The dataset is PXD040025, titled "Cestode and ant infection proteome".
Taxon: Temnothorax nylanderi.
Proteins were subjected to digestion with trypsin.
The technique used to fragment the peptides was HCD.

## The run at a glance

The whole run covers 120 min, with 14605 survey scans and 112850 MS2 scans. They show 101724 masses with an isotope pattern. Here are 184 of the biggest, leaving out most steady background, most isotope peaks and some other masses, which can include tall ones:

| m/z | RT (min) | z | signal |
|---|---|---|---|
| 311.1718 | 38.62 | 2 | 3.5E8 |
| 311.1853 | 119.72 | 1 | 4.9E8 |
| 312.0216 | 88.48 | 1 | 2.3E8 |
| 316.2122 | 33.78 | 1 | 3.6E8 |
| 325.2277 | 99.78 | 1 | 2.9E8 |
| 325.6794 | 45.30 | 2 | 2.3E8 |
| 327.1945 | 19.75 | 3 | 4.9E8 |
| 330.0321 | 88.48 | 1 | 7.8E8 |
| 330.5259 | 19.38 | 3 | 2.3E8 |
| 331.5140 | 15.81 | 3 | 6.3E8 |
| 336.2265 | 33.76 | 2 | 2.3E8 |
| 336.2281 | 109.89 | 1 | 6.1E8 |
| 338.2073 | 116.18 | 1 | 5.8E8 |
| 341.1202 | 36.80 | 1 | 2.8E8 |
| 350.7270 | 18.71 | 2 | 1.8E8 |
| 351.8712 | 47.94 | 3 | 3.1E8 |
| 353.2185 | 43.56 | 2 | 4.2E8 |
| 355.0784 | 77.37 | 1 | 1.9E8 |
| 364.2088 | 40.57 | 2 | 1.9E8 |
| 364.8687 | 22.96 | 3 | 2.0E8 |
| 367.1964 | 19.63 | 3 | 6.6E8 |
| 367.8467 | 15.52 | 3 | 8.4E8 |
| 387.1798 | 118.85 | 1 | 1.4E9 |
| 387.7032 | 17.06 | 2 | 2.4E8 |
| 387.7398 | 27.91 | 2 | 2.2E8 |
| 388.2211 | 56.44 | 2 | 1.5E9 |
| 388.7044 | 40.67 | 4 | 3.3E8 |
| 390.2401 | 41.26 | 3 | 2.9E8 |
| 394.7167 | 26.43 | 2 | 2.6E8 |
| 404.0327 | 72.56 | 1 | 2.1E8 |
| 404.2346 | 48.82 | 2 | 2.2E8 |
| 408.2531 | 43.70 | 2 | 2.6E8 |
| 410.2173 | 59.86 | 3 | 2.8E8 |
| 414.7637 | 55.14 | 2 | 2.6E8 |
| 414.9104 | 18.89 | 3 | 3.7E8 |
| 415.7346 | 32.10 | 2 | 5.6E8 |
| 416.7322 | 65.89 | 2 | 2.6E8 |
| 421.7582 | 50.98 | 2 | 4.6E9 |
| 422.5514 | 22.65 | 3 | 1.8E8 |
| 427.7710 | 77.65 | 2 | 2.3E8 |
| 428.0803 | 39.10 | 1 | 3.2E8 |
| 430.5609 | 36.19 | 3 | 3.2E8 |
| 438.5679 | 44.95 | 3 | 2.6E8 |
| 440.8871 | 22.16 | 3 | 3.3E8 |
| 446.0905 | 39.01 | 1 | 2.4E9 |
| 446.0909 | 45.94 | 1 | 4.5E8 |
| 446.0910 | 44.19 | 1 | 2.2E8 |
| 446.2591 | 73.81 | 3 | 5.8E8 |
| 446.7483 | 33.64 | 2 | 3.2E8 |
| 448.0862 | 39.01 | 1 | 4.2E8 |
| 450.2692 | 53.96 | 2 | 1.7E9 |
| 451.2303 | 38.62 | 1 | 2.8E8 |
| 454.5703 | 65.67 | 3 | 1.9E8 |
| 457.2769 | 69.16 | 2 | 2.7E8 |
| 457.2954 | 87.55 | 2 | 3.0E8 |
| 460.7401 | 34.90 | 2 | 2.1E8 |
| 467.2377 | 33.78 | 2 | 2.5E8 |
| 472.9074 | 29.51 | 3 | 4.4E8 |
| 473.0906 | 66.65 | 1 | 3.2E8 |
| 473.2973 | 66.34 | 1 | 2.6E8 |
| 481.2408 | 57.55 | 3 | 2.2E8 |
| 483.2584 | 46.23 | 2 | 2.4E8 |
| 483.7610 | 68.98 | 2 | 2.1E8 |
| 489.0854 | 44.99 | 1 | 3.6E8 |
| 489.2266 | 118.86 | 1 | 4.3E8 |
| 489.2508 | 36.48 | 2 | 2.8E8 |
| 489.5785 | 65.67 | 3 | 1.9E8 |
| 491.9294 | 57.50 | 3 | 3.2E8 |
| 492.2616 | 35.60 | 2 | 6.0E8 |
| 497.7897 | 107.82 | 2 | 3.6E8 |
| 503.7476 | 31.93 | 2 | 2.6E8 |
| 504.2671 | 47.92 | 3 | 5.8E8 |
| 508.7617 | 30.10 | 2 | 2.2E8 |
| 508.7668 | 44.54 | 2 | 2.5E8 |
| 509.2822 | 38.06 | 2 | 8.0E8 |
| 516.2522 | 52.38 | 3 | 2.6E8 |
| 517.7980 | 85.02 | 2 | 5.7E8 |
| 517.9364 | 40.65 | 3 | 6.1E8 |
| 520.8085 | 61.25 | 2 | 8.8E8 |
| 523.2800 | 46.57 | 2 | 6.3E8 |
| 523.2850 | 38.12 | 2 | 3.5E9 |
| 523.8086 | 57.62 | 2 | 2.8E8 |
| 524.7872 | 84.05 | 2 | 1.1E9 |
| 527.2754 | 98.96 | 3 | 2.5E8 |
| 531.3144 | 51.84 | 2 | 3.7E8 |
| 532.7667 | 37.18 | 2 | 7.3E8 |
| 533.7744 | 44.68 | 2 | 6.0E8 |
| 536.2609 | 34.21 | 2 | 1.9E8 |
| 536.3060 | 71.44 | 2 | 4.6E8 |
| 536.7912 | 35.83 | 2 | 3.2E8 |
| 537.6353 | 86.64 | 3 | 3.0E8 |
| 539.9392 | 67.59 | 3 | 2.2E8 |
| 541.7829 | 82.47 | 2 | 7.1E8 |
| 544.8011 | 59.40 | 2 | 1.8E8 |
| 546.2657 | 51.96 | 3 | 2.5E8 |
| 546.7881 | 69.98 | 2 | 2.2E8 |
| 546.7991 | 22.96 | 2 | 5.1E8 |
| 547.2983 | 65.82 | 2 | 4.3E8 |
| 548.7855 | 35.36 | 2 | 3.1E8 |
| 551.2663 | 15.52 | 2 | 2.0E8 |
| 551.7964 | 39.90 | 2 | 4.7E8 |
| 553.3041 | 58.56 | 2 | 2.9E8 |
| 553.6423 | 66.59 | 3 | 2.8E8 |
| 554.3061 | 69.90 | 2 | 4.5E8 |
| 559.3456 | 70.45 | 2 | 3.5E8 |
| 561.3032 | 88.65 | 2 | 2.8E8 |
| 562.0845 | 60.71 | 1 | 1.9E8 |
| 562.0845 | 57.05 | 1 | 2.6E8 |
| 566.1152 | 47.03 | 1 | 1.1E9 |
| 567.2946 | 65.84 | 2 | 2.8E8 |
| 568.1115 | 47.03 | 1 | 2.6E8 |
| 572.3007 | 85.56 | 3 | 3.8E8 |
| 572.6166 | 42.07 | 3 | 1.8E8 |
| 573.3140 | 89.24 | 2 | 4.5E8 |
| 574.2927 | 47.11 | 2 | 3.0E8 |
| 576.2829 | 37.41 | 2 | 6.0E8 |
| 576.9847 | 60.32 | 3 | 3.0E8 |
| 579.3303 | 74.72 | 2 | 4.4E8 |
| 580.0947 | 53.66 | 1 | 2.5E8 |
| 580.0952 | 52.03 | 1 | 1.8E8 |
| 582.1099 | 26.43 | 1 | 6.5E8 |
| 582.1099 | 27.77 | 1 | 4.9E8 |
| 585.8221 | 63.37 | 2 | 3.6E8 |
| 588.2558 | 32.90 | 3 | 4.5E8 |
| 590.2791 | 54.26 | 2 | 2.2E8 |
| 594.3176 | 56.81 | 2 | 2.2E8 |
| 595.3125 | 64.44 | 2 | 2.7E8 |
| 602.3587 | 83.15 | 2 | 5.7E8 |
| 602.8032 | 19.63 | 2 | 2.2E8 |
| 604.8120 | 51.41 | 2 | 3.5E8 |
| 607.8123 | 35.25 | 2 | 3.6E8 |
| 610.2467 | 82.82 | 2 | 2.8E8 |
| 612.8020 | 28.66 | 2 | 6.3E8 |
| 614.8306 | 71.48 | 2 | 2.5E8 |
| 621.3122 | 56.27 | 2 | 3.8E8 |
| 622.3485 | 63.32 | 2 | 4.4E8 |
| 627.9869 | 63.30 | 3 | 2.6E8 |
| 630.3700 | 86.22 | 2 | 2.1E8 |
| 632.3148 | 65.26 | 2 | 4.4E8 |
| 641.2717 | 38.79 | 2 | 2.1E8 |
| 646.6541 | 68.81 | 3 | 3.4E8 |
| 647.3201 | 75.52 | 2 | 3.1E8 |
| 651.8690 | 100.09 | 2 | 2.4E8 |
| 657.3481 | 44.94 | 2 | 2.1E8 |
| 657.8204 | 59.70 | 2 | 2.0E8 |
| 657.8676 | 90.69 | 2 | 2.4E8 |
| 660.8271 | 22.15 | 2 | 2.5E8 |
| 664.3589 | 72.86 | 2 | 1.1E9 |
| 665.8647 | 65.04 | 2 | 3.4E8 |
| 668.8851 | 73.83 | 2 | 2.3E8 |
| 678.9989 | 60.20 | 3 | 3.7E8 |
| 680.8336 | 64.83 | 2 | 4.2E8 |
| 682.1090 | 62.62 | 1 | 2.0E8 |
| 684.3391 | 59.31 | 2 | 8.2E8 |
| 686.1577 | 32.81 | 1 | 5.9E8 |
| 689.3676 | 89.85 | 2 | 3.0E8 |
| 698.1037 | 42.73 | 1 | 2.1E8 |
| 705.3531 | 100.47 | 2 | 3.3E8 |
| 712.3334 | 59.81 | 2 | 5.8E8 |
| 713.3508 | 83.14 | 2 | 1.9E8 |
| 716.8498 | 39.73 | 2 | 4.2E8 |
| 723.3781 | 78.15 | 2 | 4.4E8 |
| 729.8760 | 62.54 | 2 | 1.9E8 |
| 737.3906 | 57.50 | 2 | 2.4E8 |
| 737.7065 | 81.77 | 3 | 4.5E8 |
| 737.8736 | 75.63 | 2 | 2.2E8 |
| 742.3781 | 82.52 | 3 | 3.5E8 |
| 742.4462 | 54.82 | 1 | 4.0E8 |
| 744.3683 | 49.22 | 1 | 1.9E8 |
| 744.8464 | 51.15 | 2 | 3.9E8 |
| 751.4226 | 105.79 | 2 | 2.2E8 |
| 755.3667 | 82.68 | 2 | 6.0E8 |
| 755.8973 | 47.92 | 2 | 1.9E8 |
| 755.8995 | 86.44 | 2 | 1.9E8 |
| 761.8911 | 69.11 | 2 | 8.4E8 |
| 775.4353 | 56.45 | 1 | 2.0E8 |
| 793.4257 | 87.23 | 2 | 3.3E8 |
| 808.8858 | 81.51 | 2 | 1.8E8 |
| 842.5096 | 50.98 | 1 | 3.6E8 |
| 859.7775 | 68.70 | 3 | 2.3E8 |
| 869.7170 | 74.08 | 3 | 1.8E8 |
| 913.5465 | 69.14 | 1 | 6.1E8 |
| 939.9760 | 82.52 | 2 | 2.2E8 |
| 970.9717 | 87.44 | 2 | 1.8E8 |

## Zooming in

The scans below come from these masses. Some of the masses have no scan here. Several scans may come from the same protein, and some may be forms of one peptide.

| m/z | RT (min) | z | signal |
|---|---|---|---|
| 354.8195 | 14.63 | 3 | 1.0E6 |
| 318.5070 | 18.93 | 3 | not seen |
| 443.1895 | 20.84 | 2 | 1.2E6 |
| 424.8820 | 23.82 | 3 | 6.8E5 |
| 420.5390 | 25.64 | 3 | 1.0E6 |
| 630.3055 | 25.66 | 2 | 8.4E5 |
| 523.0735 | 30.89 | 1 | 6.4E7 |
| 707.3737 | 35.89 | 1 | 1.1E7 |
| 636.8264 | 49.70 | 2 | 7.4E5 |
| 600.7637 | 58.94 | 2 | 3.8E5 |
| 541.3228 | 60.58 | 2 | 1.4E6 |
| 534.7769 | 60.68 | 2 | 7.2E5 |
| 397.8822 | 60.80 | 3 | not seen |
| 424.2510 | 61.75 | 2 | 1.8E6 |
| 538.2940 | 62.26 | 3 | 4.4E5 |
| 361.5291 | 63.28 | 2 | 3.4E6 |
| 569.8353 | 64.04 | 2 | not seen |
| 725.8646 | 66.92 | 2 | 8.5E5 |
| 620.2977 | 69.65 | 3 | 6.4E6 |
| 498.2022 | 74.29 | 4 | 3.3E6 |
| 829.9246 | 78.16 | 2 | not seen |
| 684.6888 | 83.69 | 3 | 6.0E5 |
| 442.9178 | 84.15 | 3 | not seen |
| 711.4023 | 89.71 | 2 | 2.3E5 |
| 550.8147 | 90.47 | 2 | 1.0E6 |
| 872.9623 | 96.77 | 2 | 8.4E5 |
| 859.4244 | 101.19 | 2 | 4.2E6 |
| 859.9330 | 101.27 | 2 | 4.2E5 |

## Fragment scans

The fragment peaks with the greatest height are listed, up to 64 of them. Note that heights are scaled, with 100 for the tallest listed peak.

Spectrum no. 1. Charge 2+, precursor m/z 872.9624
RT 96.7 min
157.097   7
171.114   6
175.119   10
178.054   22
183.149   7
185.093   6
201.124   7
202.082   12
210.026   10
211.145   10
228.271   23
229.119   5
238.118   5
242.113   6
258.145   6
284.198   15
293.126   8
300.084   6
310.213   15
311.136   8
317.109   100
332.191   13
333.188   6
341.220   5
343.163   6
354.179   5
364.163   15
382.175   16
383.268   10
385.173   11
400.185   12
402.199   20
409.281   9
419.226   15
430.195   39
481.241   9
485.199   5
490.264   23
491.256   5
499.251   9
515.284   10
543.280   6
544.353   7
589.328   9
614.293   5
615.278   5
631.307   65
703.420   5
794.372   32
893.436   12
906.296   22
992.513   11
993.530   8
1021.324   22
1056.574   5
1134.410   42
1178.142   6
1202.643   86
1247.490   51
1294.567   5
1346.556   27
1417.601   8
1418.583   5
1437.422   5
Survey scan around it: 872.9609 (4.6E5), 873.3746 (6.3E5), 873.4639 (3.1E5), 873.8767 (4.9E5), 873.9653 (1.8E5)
Fragment annotation: 631.307 = y6, 794.372 = y7 +Y, 893.436 = y8 +V, 992.513 = y9 +V, 1202.643 = y11 +PL, 202.082 = b2 +SN, 317.109 = b3 +D, 430.195 = b4 +L, 543.280 = b5 +I, 258.145 = y2-18, 402.199 = y4-18, 300.084 = b3-17, 515.284 = a5, 310.213 = PLV internal, 343.163 = NDL internal, 409.281 = PLVV internal, 485.199 = PNSGE internal
Top hit: SNDLIPLVVYPNSGEK
Assignment confidence: almost certain
From: Uncharacterized protein LOC112460374 (LOC112460374, A0A6J1QHW4, Temnothorax curvispinosus)

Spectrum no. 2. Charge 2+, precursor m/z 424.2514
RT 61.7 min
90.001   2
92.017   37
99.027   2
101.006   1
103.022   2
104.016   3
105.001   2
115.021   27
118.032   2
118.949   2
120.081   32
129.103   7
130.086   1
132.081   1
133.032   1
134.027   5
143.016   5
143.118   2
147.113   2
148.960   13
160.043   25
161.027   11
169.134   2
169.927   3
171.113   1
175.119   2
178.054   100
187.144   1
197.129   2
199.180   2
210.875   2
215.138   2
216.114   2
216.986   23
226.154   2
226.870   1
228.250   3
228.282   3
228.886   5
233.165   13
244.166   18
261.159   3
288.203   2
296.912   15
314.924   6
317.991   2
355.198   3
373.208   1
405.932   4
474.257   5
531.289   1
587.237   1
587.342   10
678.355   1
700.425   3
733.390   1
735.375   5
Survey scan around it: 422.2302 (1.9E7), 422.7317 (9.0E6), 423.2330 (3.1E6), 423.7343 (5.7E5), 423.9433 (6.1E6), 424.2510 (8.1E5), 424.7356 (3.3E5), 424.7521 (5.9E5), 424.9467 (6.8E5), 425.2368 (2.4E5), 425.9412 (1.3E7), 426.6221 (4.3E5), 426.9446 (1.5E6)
Fragment annotation: 147.113 = y1 +K, 244.166 = y2 +P, 373.208 = y3 +E, 474.257 = y4 +T, 587.342 = y5 +I, 700.425 = y6 +L, 261.159 = b2 +FL, 129.103 = y1-18, 130.086 = y1-17, 226.154 = y2-18, 355.198 = y3-18, 233.165 = a2, 120.081 = F immonium
Top hit: FLITEPK
Assignment confidence: almost certain
From: Uncharacterized protein LOC112460374 (LOC112460374, A0A6J1QHW4, Temnothorax curvispinosus)

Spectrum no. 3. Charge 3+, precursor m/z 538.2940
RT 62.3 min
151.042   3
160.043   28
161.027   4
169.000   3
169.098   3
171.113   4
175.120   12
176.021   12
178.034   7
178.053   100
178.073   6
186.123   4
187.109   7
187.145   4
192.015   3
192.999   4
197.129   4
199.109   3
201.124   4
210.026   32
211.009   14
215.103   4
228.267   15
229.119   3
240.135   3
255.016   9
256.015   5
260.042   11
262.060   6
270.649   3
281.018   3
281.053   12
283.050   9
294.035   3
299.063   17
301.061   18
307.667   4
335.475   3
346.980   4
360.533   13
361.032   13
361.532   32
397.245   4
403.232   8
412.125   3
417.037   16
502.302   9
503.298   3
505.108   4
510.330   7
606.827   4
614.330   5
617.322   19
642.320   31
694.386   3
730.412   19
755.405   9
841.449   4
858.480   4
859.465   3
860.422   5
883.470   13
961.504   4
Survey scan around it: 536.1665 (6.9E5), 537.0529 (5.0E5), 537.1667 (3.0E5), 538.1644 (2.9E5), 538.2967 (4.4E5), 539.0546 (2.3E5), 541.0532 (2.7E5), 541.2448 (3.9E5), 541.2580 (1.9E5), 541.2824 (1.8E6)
Fragment annotation: 175.120 = y1 +R, 403.232 = y3 +VE, 502.302 = y4 +V, 617.322 = y5 +D, 730.412 = y6 +I, 858.480 = y7 +Q, 642.320 = b5, 755.405 = b6 +I, 883.470 = b7 +Q, 841.449 = y7-17, 614.330 = a5
Top hit: IRNEEIQIDVVER
Assignment confidence: almost certain
From: Flotillin-2 isoform X1 (LOC112453312, A0A6J1PJH7, Temnothorax curvispinosus)

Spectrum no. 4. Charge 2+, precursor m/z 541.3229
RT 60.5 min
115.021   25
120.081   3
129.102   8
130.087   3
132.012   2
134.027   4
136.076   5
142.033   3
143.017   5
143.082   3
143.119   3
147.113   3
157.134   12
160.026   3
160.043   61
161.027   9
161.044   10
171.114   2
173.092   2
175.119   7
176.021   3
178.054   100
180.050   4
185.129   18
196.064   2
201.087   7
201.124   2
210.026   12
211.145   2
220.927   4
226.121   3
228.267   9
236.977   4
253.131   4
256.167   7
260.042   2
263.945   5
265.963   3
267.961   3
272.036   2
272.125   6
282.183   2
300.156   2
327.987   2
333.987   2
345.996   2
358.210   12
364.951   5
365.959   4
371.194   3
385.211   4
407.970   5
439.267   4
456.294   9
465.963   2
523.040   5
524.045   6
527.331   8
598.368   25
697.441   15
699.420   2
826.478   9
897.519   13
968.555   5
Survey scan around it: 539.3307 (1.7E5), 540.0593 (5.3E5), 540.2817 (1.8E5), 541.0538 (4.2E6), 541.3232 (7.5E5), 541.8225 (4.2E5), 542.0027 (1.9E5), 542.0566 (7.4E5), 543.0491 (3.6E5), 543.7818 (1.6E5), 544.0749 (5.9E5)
Fragment annotation: 175.119 = y1 +R, 456.294 = y4 +PLA, 527.331 = y5 +A, 598.368 = y6 +A, 697.441 = y7 +V, 826.478 = y8 +E, 897.519 = y9 +A, 968.555 = y10 +A, 185.129 = b2 +IA, 256.167 = b3 +A, 385.211 = b4 +E, 439.267 = y4-17, 157.134 = a2, 272.125 = AAE internal, 282.183 = APL internal, 300.156 = AEV internal, 371.194 = AAEV internal
Top hit: IAAEVAAPLAR
Assignment confidence: almost certain
From: Flotillin-2 isoform X1 (LOC112453312, A0A6J1PJH7, Temnothorax curvispinosus)

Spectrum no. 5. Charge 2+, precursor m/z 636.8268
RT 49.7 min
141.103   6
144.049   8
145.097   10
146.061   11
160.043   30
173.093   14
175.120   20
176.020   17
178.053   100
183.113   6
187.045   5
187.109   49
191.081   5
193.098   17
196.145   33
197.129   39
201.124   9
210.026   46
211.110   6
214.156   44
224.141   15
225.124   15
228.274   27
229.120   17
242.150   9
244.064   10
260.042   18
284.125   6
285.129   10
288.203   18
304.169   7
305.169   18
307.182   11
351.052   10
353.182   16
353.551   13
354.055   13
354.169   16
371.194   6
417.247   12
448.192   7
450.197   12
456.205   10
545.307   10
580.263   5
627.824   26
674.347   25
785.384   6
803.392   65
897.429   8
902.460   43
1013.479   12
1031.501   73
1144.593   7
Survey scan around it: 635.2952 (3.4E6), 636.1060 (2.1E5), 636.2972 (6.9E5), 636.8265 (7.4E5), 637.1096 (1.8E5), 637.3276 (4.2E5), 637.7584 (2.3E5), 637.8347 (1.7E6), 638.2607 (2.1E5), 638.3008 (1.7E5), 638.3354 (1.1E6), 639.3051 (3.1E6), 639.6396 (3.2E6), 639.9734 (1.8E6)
Fragment annotation: 175.120 = y1 +R, 288.203 = y2 +I, 417.247 = y3 +E, 545.307 = y4 +Q, 674.347 = y5 +E, 803.392 = y6 +E, 902.460 = y7 +V, 1031.501 = y8 +E, 1144.593 = y9 +I, 242.150 = b2 +QI, 371.194 = b3 +E, 785.384 = y6-18, 224.141 = b2-18, 225.124 = b2-17, 353.182 = b3-18, 354.169 = b3-17, 214.156 = a2, 627.824 = parent-18^2, 201.124 = EV-28 internal, 211.110 = EV-18 internal, 229.120 = EV internal
Top hit: QIEVEEQEIR
Assignment confidence: almost certain
From: Flotillin-2 isoform X1 (LOC112453312, A0A6J1PJH7, Temnothorax curvispinosus)

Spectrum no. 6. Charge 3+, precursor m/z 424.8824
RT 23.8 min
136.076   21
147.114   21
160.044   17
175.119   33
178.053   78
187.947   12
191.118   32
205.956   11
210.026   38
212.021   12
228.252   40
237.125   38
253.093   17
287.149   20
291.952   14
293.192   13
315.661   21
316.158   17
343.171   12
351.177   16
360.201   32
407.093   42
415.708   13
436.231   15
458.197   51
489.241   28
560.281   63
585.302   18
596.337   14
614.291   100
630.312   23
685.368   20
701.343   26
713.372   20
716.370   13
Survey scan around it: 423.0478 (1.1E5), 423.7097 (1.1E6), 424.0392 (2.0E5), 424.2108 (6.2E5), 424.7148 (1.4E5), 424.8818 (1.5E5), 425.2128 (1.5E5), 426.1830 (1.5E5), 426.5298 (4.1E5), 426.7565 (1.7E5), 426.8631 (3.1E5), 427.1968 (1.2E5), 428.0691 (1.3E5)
Fragment annotation: 175.119 = y1 +R, 360.201 = y3 +AN, 489.241 = y4 +E, 560.281 = y5 +A, 716.370 = y7 +GV, 343.171 = b3 +RDA, 458.197 = b4 +D, 614.291 = b6 +VG
Top hit: RDADVGVAEANR
Assignment confidence: almost certain
From: Flotillin-2 isoform X1 (LOC112453312, A0A6J1PJH7, Temnothorax curvispinosus)

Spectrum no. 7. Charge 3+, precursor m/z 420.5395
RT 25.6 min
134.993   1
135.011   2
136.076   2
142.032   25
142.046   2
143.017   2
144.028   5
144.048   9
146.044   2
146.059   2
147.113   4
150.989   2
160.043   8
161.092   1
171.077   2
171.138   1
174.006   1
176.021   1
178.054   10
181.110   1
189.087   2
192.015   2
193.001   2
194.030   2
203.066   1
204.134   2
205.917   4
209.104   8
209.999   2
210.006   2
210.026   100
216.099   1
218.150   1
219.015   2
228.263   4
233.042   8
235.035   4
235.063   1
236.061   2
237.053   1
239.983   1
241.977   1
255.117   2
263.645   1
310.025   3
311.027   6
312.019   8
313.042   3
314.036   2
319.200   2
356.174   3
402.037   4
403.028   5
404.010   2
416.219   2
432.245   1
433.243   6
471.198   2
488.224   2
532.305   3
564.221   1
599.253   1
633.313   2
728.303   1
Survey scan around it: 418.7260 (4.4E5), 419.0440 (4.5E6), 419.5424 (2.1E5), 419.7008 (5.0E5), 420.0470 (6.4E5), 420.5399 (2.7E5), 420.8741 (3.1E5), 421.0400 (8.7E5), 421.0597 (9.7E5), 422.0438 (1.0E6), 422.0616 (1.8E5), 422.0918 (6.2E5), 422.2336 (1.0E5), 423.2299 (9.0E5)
Fragment annotation: 147.113 = y1 +K, 218.150 = y2 +A, 319.200 = y3 +T, 433.243 = y4 +N, 532.305 = y5 +V, 209.104 = b2 +AH, 356.174 = b3 +F, 471.198 = b4 +D, 599.253 = b5 +Q, 728.303 = b6 +E, 416.219 = y4-17, 181.110 = a2
Top hit: AHFDQEVNTAK
Assignment confidence: highly likely
From: Flotillin-2 isoform X1 (LOC112453312, A0A6J1PJH7, Temnothorax curvispinosus)

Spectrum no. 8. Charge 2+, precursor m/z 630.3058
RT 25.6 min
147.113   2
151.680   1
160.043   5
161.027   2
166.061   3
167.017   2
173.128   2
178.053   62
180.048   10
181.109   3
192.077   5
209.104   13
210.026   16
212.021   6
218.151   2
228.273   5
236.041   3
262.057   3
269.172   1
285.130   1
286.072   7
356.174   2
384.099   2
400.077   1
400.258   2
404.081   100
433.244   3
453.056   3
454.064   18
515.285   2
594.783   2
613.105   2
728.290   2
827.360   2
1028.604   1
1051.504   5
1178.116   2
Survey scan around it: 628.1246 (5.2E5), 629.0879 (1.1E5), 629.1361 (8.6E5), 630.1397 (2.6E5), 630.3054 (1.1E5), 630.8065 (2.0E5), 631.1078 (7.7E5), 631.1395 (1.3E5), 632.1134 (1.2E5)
The same neutral mass as scan 7, in a different charge state and at about the same time. Shared peaks include scan 7's b2, b3, b6, y1, y2 and y4.
Fragment annotation: 147.113 = y1 +K, 218.151 = y2 +A, 433.244 = y4 +NT, 1051.504 = y9, 594.783 = y10^2 +H, 209.104 = b2 +AH, 356.174 = b3 +F, 728.290 = b6 +DQE, 827.360 = b7 +V, 515.285 = y5-17, 181.109 = a2
Top hit: AHFDQEVNTAK
Assignment confidence: highly likely
From: Flotillin-2 isoform X1 (LOC112453312, A0A6J1PJH7, Temnothorax curvispinosus)

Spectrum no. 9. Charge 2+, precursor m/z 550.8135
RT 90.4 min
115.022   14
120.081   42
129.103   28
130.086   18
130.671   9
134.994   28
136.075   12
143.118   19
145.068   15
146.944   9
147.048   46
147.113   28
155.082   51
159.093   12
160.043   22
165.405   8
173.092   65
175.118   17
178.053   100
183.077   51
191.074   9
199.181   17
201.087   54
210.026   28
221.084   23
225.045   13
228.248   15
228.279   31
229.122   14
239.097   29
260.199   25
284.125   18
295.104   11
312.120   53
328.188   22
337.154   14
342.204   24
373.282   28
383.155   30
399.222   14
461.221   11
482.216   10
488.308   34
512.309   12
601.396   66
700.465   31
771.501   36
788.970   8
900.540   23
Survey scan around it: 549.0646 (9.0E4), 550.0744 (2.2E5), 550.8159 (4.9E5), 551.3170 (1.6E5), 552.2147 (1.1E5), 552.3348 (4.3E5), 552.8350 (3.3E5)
Fragment annotation: 147.113 = y1 +K, 260.199 = y2 +L, 373.282 = y3 +L, 488.308 = y4 +D, 601.396 = y5 +I, 700.465 = y6 +V, 771.501 = y7 +A, 900.540 = y8 +E, 201.087 = b2 +EA, 129.103 = y1-18, 130.086 = y1-17, 183.077 = b2-18, 312.120 = b3-18, 383.155 = b4-18, 173.092 = a2, 328.188 = VID internal, 342.204 = IDL internal, 399.222 = AVID internal
Top hit: EAEAVIDLLK
Assignment confidence: almost certain
From: Uncharacterized protein LOC112460374 (LOC112460374, A0A6J1QHW4, Temnothorax curvispinosus)

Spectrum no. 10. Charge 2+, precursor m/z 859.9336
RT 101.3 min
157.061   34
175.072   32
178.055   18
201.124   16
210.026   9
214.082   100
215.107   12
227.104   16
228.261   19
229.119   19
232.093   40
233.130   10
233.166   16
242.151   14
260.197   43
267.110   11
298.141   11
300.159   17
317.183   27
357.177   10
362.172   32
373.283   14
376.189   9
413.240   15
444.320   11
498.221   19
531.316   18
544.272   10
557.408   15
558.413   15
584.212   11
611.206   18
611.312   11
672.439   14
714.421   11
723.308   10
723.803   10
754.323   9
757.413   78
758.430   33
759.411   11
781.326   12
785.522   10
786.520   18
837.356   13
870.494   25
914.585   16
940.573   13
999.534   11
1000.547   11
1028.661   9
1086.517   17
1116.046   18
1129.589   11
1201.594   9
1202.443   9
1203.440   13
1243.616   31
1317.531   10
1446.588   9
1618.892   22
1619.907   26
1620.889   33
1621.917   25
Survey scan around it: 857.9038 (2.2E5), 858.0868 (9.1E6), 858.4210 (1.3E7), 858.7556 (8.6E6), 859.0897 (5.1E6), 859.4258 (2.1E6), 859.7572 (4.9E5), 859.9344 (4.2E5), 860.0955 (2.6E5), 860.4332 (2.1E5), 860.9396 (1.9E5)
Fragment annotation: 260.197 = y2 +LK, 531.316 = y5 +AAE, 757.413 = y7 +PE, 870.494 = y8 +L, 999.534 = y9 +E, 1243.616 = y11 +DE, 215.107 = b2 +VD, 362.172 = b3 +F, 298.141 = PEA internal, 376.189 = DFL internal, 498.221 = PEAAE internal
Top hit: VDFLDEELPEAAELK at M+1
Assignment confidence: almost certain
From: Uncharacterized protein LOC112458564 isoform X1 (LOC112458564, A0A6J1Q8K4, Temnothorax curvispinosus)

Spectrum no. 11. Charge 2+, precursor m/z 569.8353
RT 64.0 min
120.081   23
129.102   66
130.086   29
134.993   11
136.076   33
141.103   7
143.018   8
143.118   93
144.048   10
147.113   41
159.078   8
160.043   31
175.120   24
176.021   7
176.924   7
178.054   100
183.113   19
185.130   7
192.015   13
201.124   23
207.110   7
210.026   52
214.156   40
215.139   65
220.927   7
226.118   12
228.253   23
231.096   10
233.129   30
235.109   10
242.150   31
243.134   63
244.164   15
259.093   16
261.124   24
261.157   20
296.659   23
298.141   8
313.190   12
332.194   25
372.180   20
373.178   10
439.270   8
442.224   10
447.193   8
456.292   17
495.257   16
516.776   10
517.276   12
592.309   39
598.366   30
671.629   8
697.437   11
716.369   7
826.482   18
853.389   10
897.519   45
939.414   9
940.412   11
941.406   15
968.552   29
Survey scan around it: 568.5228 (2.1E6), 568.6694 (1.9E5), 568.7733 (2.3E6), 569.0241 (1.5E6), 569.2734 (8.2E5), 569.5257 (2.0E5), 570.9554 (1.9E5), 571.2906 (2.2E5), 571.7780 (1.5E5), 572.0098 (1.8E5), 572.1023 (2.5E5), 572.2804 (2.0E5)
Against scan 4, the neutral mass is about 57.02 Da heavier. Recurring here: that scan's y1, y4, y6, y7, y8, y9 and y10. Moved by the same mass: scan 4's b2 to 242.150, b3 to 313.190, b4 to 442.224.
Fragment annotation: 175.120 = y1 +R, 456.292 = y4 +PLA, 598.366 = y6 +AA, 697.437 = y7 +V, 826.482 = y8 +E, 897.519 = y9 +A, 968.552 = y10 +A, 242.150 = b2 +[Carbamidomethyl]-IA, 313.190 = b3 +A, 442.224 = b4 +E, 439.270 = y4-17, 143.118 = a1, 214.156 = a2
Top hit: [Carbamidomethyl]-IAAEVAAPLAR
Assignment confidence: more likely than not
From: Flotillin-2 isoform X1 (LOC112453312, A0A6J1PJH7, Temnothorax curvispinosus), if the peptide is right

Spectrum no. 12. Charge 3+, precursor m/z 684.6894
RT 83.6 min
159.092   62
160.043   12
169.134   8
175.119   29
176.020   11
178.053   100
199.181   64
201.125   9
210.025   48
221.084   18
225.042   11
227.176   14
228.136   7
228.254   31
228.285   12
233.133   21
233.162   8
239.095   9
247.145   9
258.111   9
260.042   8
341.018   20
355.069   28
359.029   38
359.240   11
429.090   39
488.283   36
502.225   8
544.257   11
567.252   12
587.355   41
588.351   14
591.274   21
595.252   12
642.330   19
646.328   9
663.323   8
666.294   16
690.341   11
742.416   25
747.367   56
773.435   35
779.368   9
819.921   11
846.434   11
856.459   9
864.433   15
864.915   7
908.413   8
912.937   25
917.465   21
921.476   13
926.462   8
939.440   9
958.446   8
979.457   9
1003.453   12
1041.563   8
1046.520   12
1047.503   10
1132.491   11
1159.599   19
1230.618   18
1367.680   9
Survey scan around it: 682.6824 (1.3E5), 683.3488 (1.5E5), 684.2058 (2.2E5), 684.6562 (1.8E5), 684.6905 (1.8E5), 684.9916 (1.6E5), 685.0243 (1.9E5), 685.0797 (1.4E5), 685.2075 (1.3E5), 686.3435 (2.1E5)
Fragment annotation: 175.119 = y1 +R, 591.274 = y5, 690.341 = y6 +V, 747.367 = y7 +G, 846.434 = y8 +V, 917.465 = y9 +A, 1046.520 = y10 +E, 1159.599 = y11 +L, 1230.618 = y12 +A, 1367.680 = y13 +H, 819.921 = y16^2 +AEA, 912.937 = y18^2 +GE, 227.176 = b2 +LI, 199.181 = a2, 228.136 = AVG internal, 258.111 = GEA internal
Top hit: LIGEAEAHALEAVGVSEAER at M+1
Assignment confidence: almost certain
From: Flotillin-2 isoform X1 (LOC112453312, A0A6J1PJH7, Temnothorax curvispinosus)

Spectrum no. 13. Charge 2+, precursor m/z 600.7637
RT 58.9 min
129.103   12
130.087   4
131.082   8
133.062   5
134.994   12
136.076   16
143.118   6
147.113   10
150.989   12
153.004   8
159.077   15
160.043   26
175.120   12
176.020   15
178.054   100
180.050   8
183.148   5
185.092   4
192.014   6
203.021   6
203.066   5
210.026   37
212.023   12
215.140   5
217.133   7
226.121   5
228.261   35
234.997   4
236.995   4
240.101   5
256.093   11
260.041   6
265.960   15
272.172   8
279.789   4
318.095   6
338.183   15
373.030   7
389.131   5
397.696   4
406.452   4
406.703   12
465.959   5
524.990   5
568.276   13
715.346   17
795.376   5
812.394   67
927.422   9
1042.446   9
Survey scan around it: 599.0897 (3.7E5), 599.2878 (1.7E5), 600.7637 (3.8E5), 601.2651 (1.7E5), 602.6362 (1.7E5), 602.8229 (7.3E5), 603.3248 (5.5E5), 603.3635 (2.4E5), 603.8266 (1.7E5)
Fragment annotation: 175.120 = y1 +R, 338.183 = y2 +Y, 568.276 = y4 +TE, 715.346 = y5 +F, 812.394 = y6 +P, 406.703 = y6^2, 927.422 = y7 +D, 1042.446 = y8 +D, 159.077 = b2 +AS, 389.131 = b4 +DD, 795.376 = y6-17, 397.696 = y6-18^2, 256.093 = b3-18, 131.082 = a2, 318.095 = SDD internal, 136.076 = Y immonium
Top hit: ASDDPFTEYR
Assignment confidence: almost certain
From: Uncharacterized protein LOC112458564 isoform X1 (LOC112458564, A0A6J1Q8K4, Temnothorax curvispinosus)

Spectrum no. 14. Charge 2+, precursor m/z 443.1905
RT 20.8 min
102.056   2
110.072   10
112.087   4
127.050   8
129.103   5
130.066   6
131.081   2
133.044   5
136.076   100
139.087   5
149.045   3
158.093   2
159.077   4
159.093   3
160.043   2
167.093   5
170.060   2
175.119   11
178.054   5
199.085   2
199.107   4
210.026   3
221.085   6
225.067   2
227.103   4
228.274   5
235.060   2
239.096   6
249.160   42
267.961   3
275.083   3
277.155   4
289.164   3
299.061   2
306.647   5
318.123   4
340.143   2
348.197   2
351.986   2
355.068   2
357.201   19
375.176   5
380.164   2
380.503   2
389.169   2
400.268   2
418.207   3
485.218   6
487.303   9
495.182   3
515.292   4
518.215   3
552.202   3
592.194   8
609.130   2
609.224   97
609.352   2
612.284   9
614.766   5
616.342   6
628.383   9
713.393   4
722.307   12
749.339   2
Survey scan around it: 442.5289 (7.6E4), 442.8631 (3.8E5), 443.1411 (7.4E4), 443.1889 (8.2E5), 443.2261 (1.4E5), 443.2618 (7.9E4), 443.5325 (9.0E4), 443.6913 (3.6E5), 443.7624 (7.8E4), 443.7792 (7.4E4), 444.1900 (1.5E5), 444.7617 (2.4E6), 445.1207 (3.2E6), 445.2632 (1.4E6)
Fragment annotation: 175.119 = y1 +R, 495.182 = y3 +C[Carbamidomethyl]C[Carbamidomethyl], 552.202 = y4 +G, 609.224 = y5 +G, 722.307 = y6 +I, 277.155 = b2 +YI, 158.093 = y1-17, 318.123 = y2-17, 592.194 = y5-17, 249.160 = a2, 275.083 = GGC[Carbamidomethyl] internal, 112.087 = R-17 immonium, 133.044 = C(cam) immonium, 136.076 = Y immonium
Top hit: YIGGC[Carbamidomethyl]C[Carbamidomethyl]R
Assignment confidence: almost certain
From: Uncharacterized protein LOC112460374 (LOC112460374, A0A6J1QHW4, Temnothorax curvispinosus)

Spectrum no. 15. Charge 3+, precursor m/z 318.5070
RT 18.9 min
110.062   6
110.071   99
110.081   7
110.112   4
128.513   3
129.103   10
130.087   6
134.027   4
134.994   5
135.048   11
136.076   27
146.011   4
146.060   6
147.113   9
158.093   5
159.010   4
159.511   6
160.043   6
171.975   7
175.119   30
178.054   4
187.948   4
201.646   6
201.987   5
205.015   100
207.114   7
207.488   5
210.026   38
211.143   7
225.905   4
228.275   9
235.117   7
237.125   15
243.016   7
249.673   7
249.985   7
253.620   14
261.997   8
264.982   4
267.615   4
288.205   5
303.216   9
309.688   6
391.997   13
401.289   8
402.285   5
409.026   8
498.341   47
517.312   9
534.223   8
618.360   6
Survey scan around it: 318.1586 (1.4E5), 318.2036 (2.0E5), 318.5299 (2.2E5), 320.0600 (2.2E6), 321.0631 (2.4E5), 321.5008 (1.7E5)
Fragment annotation: 175.119 = y1 +R, 303.216 = y2 +K, 402.285 = y3 +V, 201.646 = y3^2, 517.312 = y4 +D, 618.360 = y5 +T, 158.093 = y1-17, 534.223 = b5-18, 237.125 = a2, 136.076 = Y immonium
Top hit: TYATDVKR
Assignment confidence: almost certain
From: Uncharacterized protein LOC112460374 (LOC112460374, A0A6J1QHW4, Temnothorax curvispinosus)

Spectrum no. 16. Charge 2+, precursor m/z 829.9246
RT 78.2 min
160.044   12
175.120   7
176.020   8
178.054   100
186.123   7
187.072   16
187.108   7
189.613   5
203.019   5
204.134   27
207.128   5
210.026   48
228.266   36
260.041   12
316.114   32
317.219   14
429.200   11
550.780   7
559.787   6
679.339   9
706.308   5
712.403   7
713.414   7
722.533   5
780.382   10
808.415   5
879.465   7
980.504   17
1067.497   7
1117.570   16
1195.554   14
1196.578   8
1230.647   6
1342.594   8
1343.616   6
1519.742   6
Fragment annotation: 204.134 = y2 +GK, 317.219 = y3 +L, 808.415 = y7, 879.465 = y8 +A, 980.504 = y9 +T, 1117.570 = y10 +H, 1230.647 = y11 +L, 187.072 = b2 +AD, 316.114 = b3 +E, 429.200 = b4 +L, 679.339 = b6 +LH, 780.382 = b7 +T, 1067.497 = b10 +ASE, 1195.554 = b11 +Q, 186.123 = y2-18, 187.108 = y2-17, 550.780 = y10-17^2
Top hit: ADELLHTASEQFLGK
Assignment confidence: almost certain
From: Flotillin-2 isoform X1 (LOC112453312, A0A6J1PJH7, Temnothorax curvispinosus)

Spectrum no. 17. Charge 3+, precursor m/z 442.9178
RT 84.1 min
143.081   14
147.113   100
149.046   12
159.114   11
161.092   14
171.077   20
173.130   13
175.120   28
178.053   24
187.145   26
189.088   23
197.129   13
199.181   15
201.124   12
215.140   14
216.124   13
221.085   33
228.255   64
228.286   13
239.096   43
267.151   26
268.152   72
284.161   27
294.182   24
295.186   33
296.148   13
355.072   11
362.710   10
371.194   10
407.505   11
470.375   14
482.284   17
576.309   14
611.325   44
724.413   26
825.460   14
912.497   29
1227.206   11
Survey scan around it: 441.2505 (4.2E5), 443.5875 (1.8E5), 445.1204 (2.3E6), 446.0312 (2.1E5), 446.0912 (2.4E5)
Fragment annotation: 175.120 = y1 +R, 482.284 = y4 +GHL, 611.325 = y5 +E, 724.413 = y6 +L, 362.710 = y6^2, 825.460 = y7 +T, 912.497 = y8 +S, 189.088 = b2 +ST, 171.077 = b2-18, 284.161 = b3-18, 161.092 = a2
Top hit: STILSTLEGHLR
Assignment confidence: almost certain
From: Flotillin-2 isoform X1 (LOC112453312, A0A6J1PJH7, Temnothorax curvispinosus)

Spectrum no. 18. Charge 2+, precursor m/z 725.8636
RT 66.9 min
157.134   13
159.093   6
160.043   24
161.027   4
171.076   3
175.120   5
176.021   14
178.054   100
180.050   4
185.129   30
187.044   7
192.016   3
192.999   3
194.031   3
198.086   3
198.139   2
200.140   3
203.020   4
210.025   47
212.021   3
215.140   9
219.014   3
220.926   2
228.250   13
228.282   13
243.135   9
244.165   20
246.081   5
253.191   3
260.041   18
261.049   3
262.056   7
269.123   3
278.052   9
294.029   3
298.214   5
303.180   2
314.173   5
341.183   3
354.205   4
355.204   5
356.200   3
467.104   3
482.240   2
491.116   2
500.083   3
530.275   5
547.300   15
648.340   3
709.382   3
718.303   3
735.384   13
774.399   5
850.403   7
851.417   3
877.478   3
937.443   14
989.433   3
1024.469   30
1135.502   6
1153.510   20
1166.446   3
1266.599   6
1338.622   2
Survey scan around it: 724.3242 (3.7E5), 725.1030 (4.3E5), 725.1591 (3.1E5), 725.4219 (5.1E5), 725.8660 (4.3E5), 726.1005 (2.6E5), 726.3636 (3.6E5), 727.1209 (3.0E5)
Fragment annotation: 175.120 = y1 +R, 303.180 = y2 +Q, 547.300 = y4 +PF, 648.340 = y5 +T, 735.384 = y6 +S, 850.403 = y7 +D, 937.443 = y8 +S, 1024.469 = y9 +S, 1153.510 = y10 +E, 1266.599 = y11 +L, 185.129 = b2 +LA, 298.214 = b3 +L, 530.275 = y4-17, 1135.502 = y10-18, 157.134 = a2, 314.173 = ALE internal
Top hit: LALESSDSTPFQR
Assignment confidence: almost certain
From: Atlastin (LOC112452243, A0A6J1PFB7, Temnothorax curvispinosus)

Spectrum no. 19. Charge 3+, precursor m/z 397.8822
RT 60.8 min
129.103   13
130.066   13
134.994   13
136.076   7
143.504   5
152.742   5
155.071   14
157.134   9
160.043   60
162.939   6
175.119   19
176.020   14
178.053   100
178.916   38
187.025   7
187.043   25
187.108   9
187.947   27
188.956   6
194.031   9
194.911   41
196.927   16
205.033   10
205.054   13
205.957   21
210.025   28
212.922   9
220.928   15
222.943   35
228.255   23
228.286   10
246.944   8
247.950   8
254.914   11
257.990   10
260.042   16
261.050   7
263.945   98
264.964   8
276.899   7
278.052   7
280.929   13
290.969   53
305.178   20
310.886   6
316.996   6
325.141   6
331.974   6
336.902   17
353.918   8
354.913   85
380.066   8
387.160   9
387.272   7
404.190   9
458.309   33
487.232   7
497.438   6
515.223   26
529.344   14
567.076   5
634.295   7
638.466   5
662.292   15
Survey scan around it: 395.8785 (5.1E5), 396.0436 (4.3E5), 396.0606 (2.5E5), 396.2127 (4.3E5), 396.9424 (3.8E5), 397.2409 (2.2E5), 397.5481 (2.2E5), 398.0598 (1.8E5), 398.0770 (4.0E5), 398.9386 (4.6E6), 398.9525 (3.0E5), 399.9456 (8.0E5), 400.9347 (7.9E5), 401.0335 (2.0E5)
Fragment annotation: 175.119 = y1 +R, 387.272 = y3 +LV, 458.309 = y4 +A, 529.344 = y5 +A, 387.160 = b3 +DRD, 515.223 = b4 +Q, 662.292 = b5 +F, 634.295 = a5
Top hit: DRDQFAALVR at M+1
Assignment confidence: highly likely
From: Flotillin-2 isoform X1 (LOC112453312, A0A6J1PJH7, Temnothorax curvispinosus)

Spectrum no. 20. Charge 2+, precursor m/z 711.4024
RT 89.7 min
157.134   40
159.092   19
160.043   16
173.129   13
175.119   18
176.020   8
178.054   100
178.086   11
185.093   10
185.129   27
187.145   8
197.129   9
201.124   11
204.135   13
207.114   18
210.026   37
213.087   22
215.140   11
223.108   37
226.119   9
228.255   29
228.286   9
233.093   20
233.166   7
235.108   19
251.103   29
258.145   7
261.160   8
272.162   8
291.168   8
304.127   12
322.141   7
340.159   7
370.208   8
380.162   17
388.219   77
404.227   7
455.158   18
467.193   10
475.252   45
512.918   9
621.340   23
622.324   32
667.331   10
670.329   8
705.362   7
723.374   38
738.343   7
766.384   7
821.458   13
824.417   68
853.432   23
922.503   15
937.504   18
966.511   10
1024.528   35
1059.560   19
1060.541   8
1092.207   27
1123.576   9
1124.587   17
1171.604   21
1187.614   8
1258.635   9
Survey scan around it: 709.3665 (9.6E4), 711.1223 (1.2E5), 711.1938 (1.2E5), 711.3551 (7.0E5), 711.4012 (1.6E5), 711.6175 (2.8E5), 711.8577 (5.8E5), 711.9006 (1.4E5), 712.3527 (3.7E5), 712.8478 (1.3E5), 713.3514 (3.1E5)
Fragment annotation: 667.331 = y5, 853.432 = y7 +SV, 966.511 = y8 +L, 1124.587 = y10 +GT, 185.129 = b2 +AI, 475.252 = y8-17^2, 157.134 = a2
Top hit: AILGTLSVEEVYK
Assignment confidence: highly likely
From: Flotillin-2 isoform X1 (LOC112453312, A0A6J1PJH7, Temnothorax curvispinosus)

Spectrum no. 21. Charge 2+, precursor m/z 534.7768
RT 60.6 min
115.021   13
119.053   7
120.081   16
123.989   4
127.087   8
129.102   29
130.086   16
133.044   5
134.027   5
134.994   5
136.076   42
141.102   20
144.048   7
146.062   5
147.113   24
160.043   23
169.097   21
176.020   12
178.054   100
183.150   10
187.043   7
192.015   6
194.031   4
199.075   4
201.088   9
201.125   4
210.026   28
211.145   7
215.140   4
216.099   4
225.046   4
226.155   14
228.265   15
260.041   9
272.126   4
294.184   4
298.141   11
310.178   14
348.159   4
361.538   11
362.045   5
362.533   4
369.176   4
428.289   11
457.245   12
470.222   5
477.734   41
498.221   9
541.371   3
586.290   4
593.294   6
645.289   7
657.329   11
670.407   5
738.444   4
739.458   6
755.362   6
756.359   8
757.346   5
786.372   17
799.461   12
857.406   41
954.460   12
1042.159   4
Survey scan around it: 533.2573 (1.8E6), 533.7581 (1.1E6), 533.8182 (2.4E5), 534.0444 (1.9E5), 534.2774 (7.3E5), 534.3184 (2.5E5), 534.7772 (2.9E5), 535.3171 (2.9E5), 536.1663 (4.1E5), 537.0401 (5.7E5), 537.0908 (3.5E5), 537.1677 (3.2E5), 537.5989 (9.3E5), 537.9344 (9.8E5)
Fragment annotation: 147.113 = y1 +K, 310.178 = y2 +Y, 457.245 = y3 +F, 586.290 = y4 +E, 657.329 = y5 +A, 786.372 = y6 +E, 857.406 = y7 +A, 954.460 = y8 +P, 477.734 = y8^2, 211.145 = b2 +LP, 129.102 = y1-18, 130.086 = y1-17, 593.294 = b6-18, 183.150 = a2, 272.126 = AEA internal, 298.141 = PAE internal, 348.159 = AEF internal, 369.176 = PAEA internal, 498.221 = PAEAE internal, 645.289 = PAEAEF internal, 120.081 = F immonium, 136.076 = Y immonium
Top hit: LPAEAEFYK at M+1
Assignment confidence: almost certain
From: Flotillin-2 isoform X1 (LOC112453312, A0A6J1PJH7, Temnothorax curvispinosus)

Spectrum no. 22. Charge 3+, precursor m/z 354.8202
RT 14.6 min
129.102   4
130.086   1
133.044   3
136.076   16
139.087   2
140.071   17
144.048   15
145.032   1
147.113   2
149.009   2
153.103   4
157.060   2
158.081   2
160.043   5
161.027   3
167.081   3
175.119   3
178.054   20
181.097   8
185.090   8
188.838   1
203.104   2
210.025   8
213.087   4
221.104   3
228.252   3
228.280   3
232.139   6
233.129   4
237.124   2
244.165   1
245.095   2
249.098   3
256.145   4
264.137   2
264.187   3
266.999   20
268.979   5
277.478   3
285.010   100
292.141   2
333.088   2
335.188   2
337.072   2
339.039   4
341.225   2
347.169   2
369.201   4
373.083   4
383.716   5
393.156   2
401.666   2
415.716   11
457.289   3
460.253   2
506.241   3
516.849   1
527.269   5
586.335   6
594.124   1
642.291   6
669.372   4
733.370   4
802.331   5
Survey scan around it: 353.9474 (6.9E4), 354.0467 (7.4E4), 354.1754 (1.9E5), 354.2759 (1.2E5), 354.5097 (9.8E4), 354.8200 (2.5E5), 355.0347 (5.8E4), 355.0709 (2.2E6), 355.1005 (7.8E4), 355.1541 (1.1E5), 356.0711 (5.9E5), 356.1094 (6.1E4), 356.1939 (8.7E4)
Fragment annotation: 175.119 = y1 +R, 232.139 = y2 +G, 369.201 = y3 +H, 527.269 = y5 +GT, 264.137 = y5^2, 642.291 = y6 +D, 802.331 = y7 +C[Carbamidomethyl], 401.666 = y7^2, 233.129 = a2, 393.156 = a3, 133.044 = C(cam) immonium, 136.076 = Y immonium
Top hit: PYC[Carbamidomethyl]DGTHGR
Assignment confidence: more likely than not
From: CDGSH iron-sulfur domain-containing protein 2 homologue (LOC112464312, A0A6J1R2H6, Temnothorax curvispinosus), if the peptide is right

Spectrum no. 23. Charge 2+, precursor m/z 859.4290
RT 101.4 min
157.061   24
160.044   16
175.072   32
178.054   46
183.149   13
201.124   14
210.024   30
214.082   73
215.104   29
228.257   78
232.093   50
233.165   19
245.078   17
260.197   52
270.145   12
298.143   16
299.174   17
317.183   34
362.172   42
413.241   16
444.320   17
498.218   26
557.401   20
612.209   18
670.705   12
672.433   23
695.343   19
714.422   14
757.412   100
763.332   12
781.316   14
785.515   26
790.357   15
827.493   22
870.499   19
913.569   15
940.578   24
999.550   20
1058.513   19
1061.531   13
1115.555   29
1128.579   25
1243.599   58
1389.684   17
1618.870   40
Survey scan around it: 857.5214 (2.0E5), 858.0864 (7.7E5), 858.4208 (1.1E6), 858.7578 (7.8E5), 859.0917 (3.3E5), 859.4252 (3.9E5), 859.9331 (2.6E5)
Fragment annotation: 260.197 = y2 +LK, 757.412 = y7, 870.499 = y8 +L, 999.550 = y9 +E, 1128.579 = y10 +E, 1243.599 = y11 +D, 215.104 = b2 +VD, 362.172 = b3 +F, 1058.513 = b9, 298.143 = PEA internal, 498.218 = PEAAE internal
Top hit: VDFLDEELPEAAELK
Assignment confidence: almost certain
From: Uncharacterized protein LOC112458564 isoform X1 (LOC112458564, A0A6J1Q8K4, Temnothorax curvispinosus)

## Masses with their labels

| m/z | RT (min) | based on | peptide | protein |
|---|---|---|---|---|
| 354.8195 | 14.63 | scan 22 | PYC[Carbamidomethyl]DGTHGR (uncertain) | CDGSH iron-sulfur domain-containing protein 2 homologue (A0A6J1R2H6), if the peptide is right |
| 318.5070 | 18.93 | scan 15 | TYATDVKR | Uncharacterized protein LOC112460374 (A0A6J1QHW4) |
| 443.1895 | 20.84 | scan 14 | YIGGC[Carbamidomethyl]C[Carbamidomethyl]R | Uncharacterized protein LOC112460374 (A0A6J1QHW4) |
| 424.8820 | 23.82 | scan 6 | RDADVGVAEANR | Flotillin-2 isoform X1 (A0A6J1PJH7) |
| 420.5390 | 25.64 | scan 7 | AHFDQEVNTAK | Flotillin-2 isoform X1 (A0A6J1PJH7) |
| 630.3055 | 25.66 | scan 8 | AHFDQEVNTAK | Flotillin-2 isoform X1 (A0A6J1PJH7) |
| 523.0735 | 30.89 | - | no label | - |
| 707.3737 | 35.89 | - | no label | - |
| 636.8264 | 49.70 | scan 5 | QIEVEEQEIR | Flotillin-2 isoform X1 (A0A6J1PJH7) |
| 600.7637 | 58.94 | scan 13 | ASDDPFTEYR | Uncharacterized protein LOC112458564 isoform X1 (A0A6J1Q8K4) |
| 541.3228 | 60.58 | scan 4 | IAAEVAAPLAR | Flotillin-2 isoform X1 (A0A6J1PJH7) |
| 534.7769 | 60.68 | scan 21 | LPAEAEFYK at M+1 | Flotillin-2 isoform X1 (A0A6J1PJH7) |
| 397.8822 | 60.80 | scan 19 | DRDQFAALVR at M+1 | Flotillin-2 isoform X1 (A0A6J1PJH7) |
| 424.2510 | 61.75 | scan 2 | FLITEPK | Uncharacterized protein LOC112460374 (A0A6J1QHW4) |
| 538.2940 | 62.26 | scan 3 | IRNEEIQIDVVER | Flotillin-2 isoform X1 (A0A6J1PJH7) |
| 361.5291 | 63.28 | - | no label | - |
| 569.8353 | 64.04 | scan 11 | [Carbamidomethyl]-IAAEVAAPLAR (uncertain) | Flotillin-2 isoform X1 (A0A6J1PJH7), if the peptide is right |
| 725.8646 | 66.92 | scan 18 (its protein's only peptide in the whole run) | LALESSDSTPFQR | Atlastin (A0A6J1PFB7) (rests on one peptide) |
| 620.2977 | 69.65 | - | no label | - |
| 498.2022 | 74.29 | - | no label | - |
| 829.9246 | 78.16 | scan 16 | ADELLHTASEQFLGK | Flotillin-2 isoform X1 (A0A6J1PJH7) |
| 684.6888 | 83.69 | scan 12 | LIGEAEAHALEAVGVSEAER at M+1 | Flotillin-2 isoform X1 (A0A6J1PJH7) |
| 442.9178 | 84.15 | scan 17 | STILSTLEGHLR | Flotillin-2 isoform X1 (A0A6J1PJH7) |
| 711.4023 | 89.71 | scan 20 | AILGTLSVEEVYK | Flotillin-2 isoform X1 (A0A6J1PJH7) |
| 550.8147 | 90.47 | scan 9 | EAEAVIDLLK | Uncharacterized protein LOC112460374 (A0A6J1QHW4) |
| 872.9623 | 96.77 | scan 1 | SNDLIPLVVYPNSGEK | Uncharacterized protein LOC112460374 (A0A6J1QHW4) |
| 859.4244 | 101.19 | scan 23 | VDFLDEELPEAAELK | Uncharacterized protein LOC112458564 isoform X1 (A0A6J1Q8K4) |
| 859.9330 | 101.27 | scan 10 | VDFLDEELPEAAELK at M+1 | Uncharacterized protein LOC112458564 isoform X1 (A0A6J1Q8K4) |

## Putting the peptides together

- Scans 1, 2, 9, 14 and 15: 5 peptides of Uncharacterized protein LOC112460374 (LOC112460374, A0A6J1QHW4, Temnothorax curvispinosus). These scans cover residues 33-39, 173-182, 249-264 and 294-308 of its 318 residues.
- Scans 3, 4, 5, 6, 7, 8, 12, 16, 17, 19, 20 and 21: 11 peptides of Flotillin-2 isoform X1 (LOC112453312, A0A6J1PJH7, Temnothorax curvispinosus). These scans cover residues 80-94, 101-135, 177-188, 224-234, 252-264, 267-276, 288-296, 321-340 and 367-377 of its 424 residues. Scan 11 may belong here too.
- Scans 10, 13 and 23: 2 peptides of Uncharacterized protein LOC112458564 isoform X1 (LOC112458564, A0A6J1Q8K4, Temnothorax curvispinosus). These scans cover residues 131-140 and 242-256 of its 331 residues.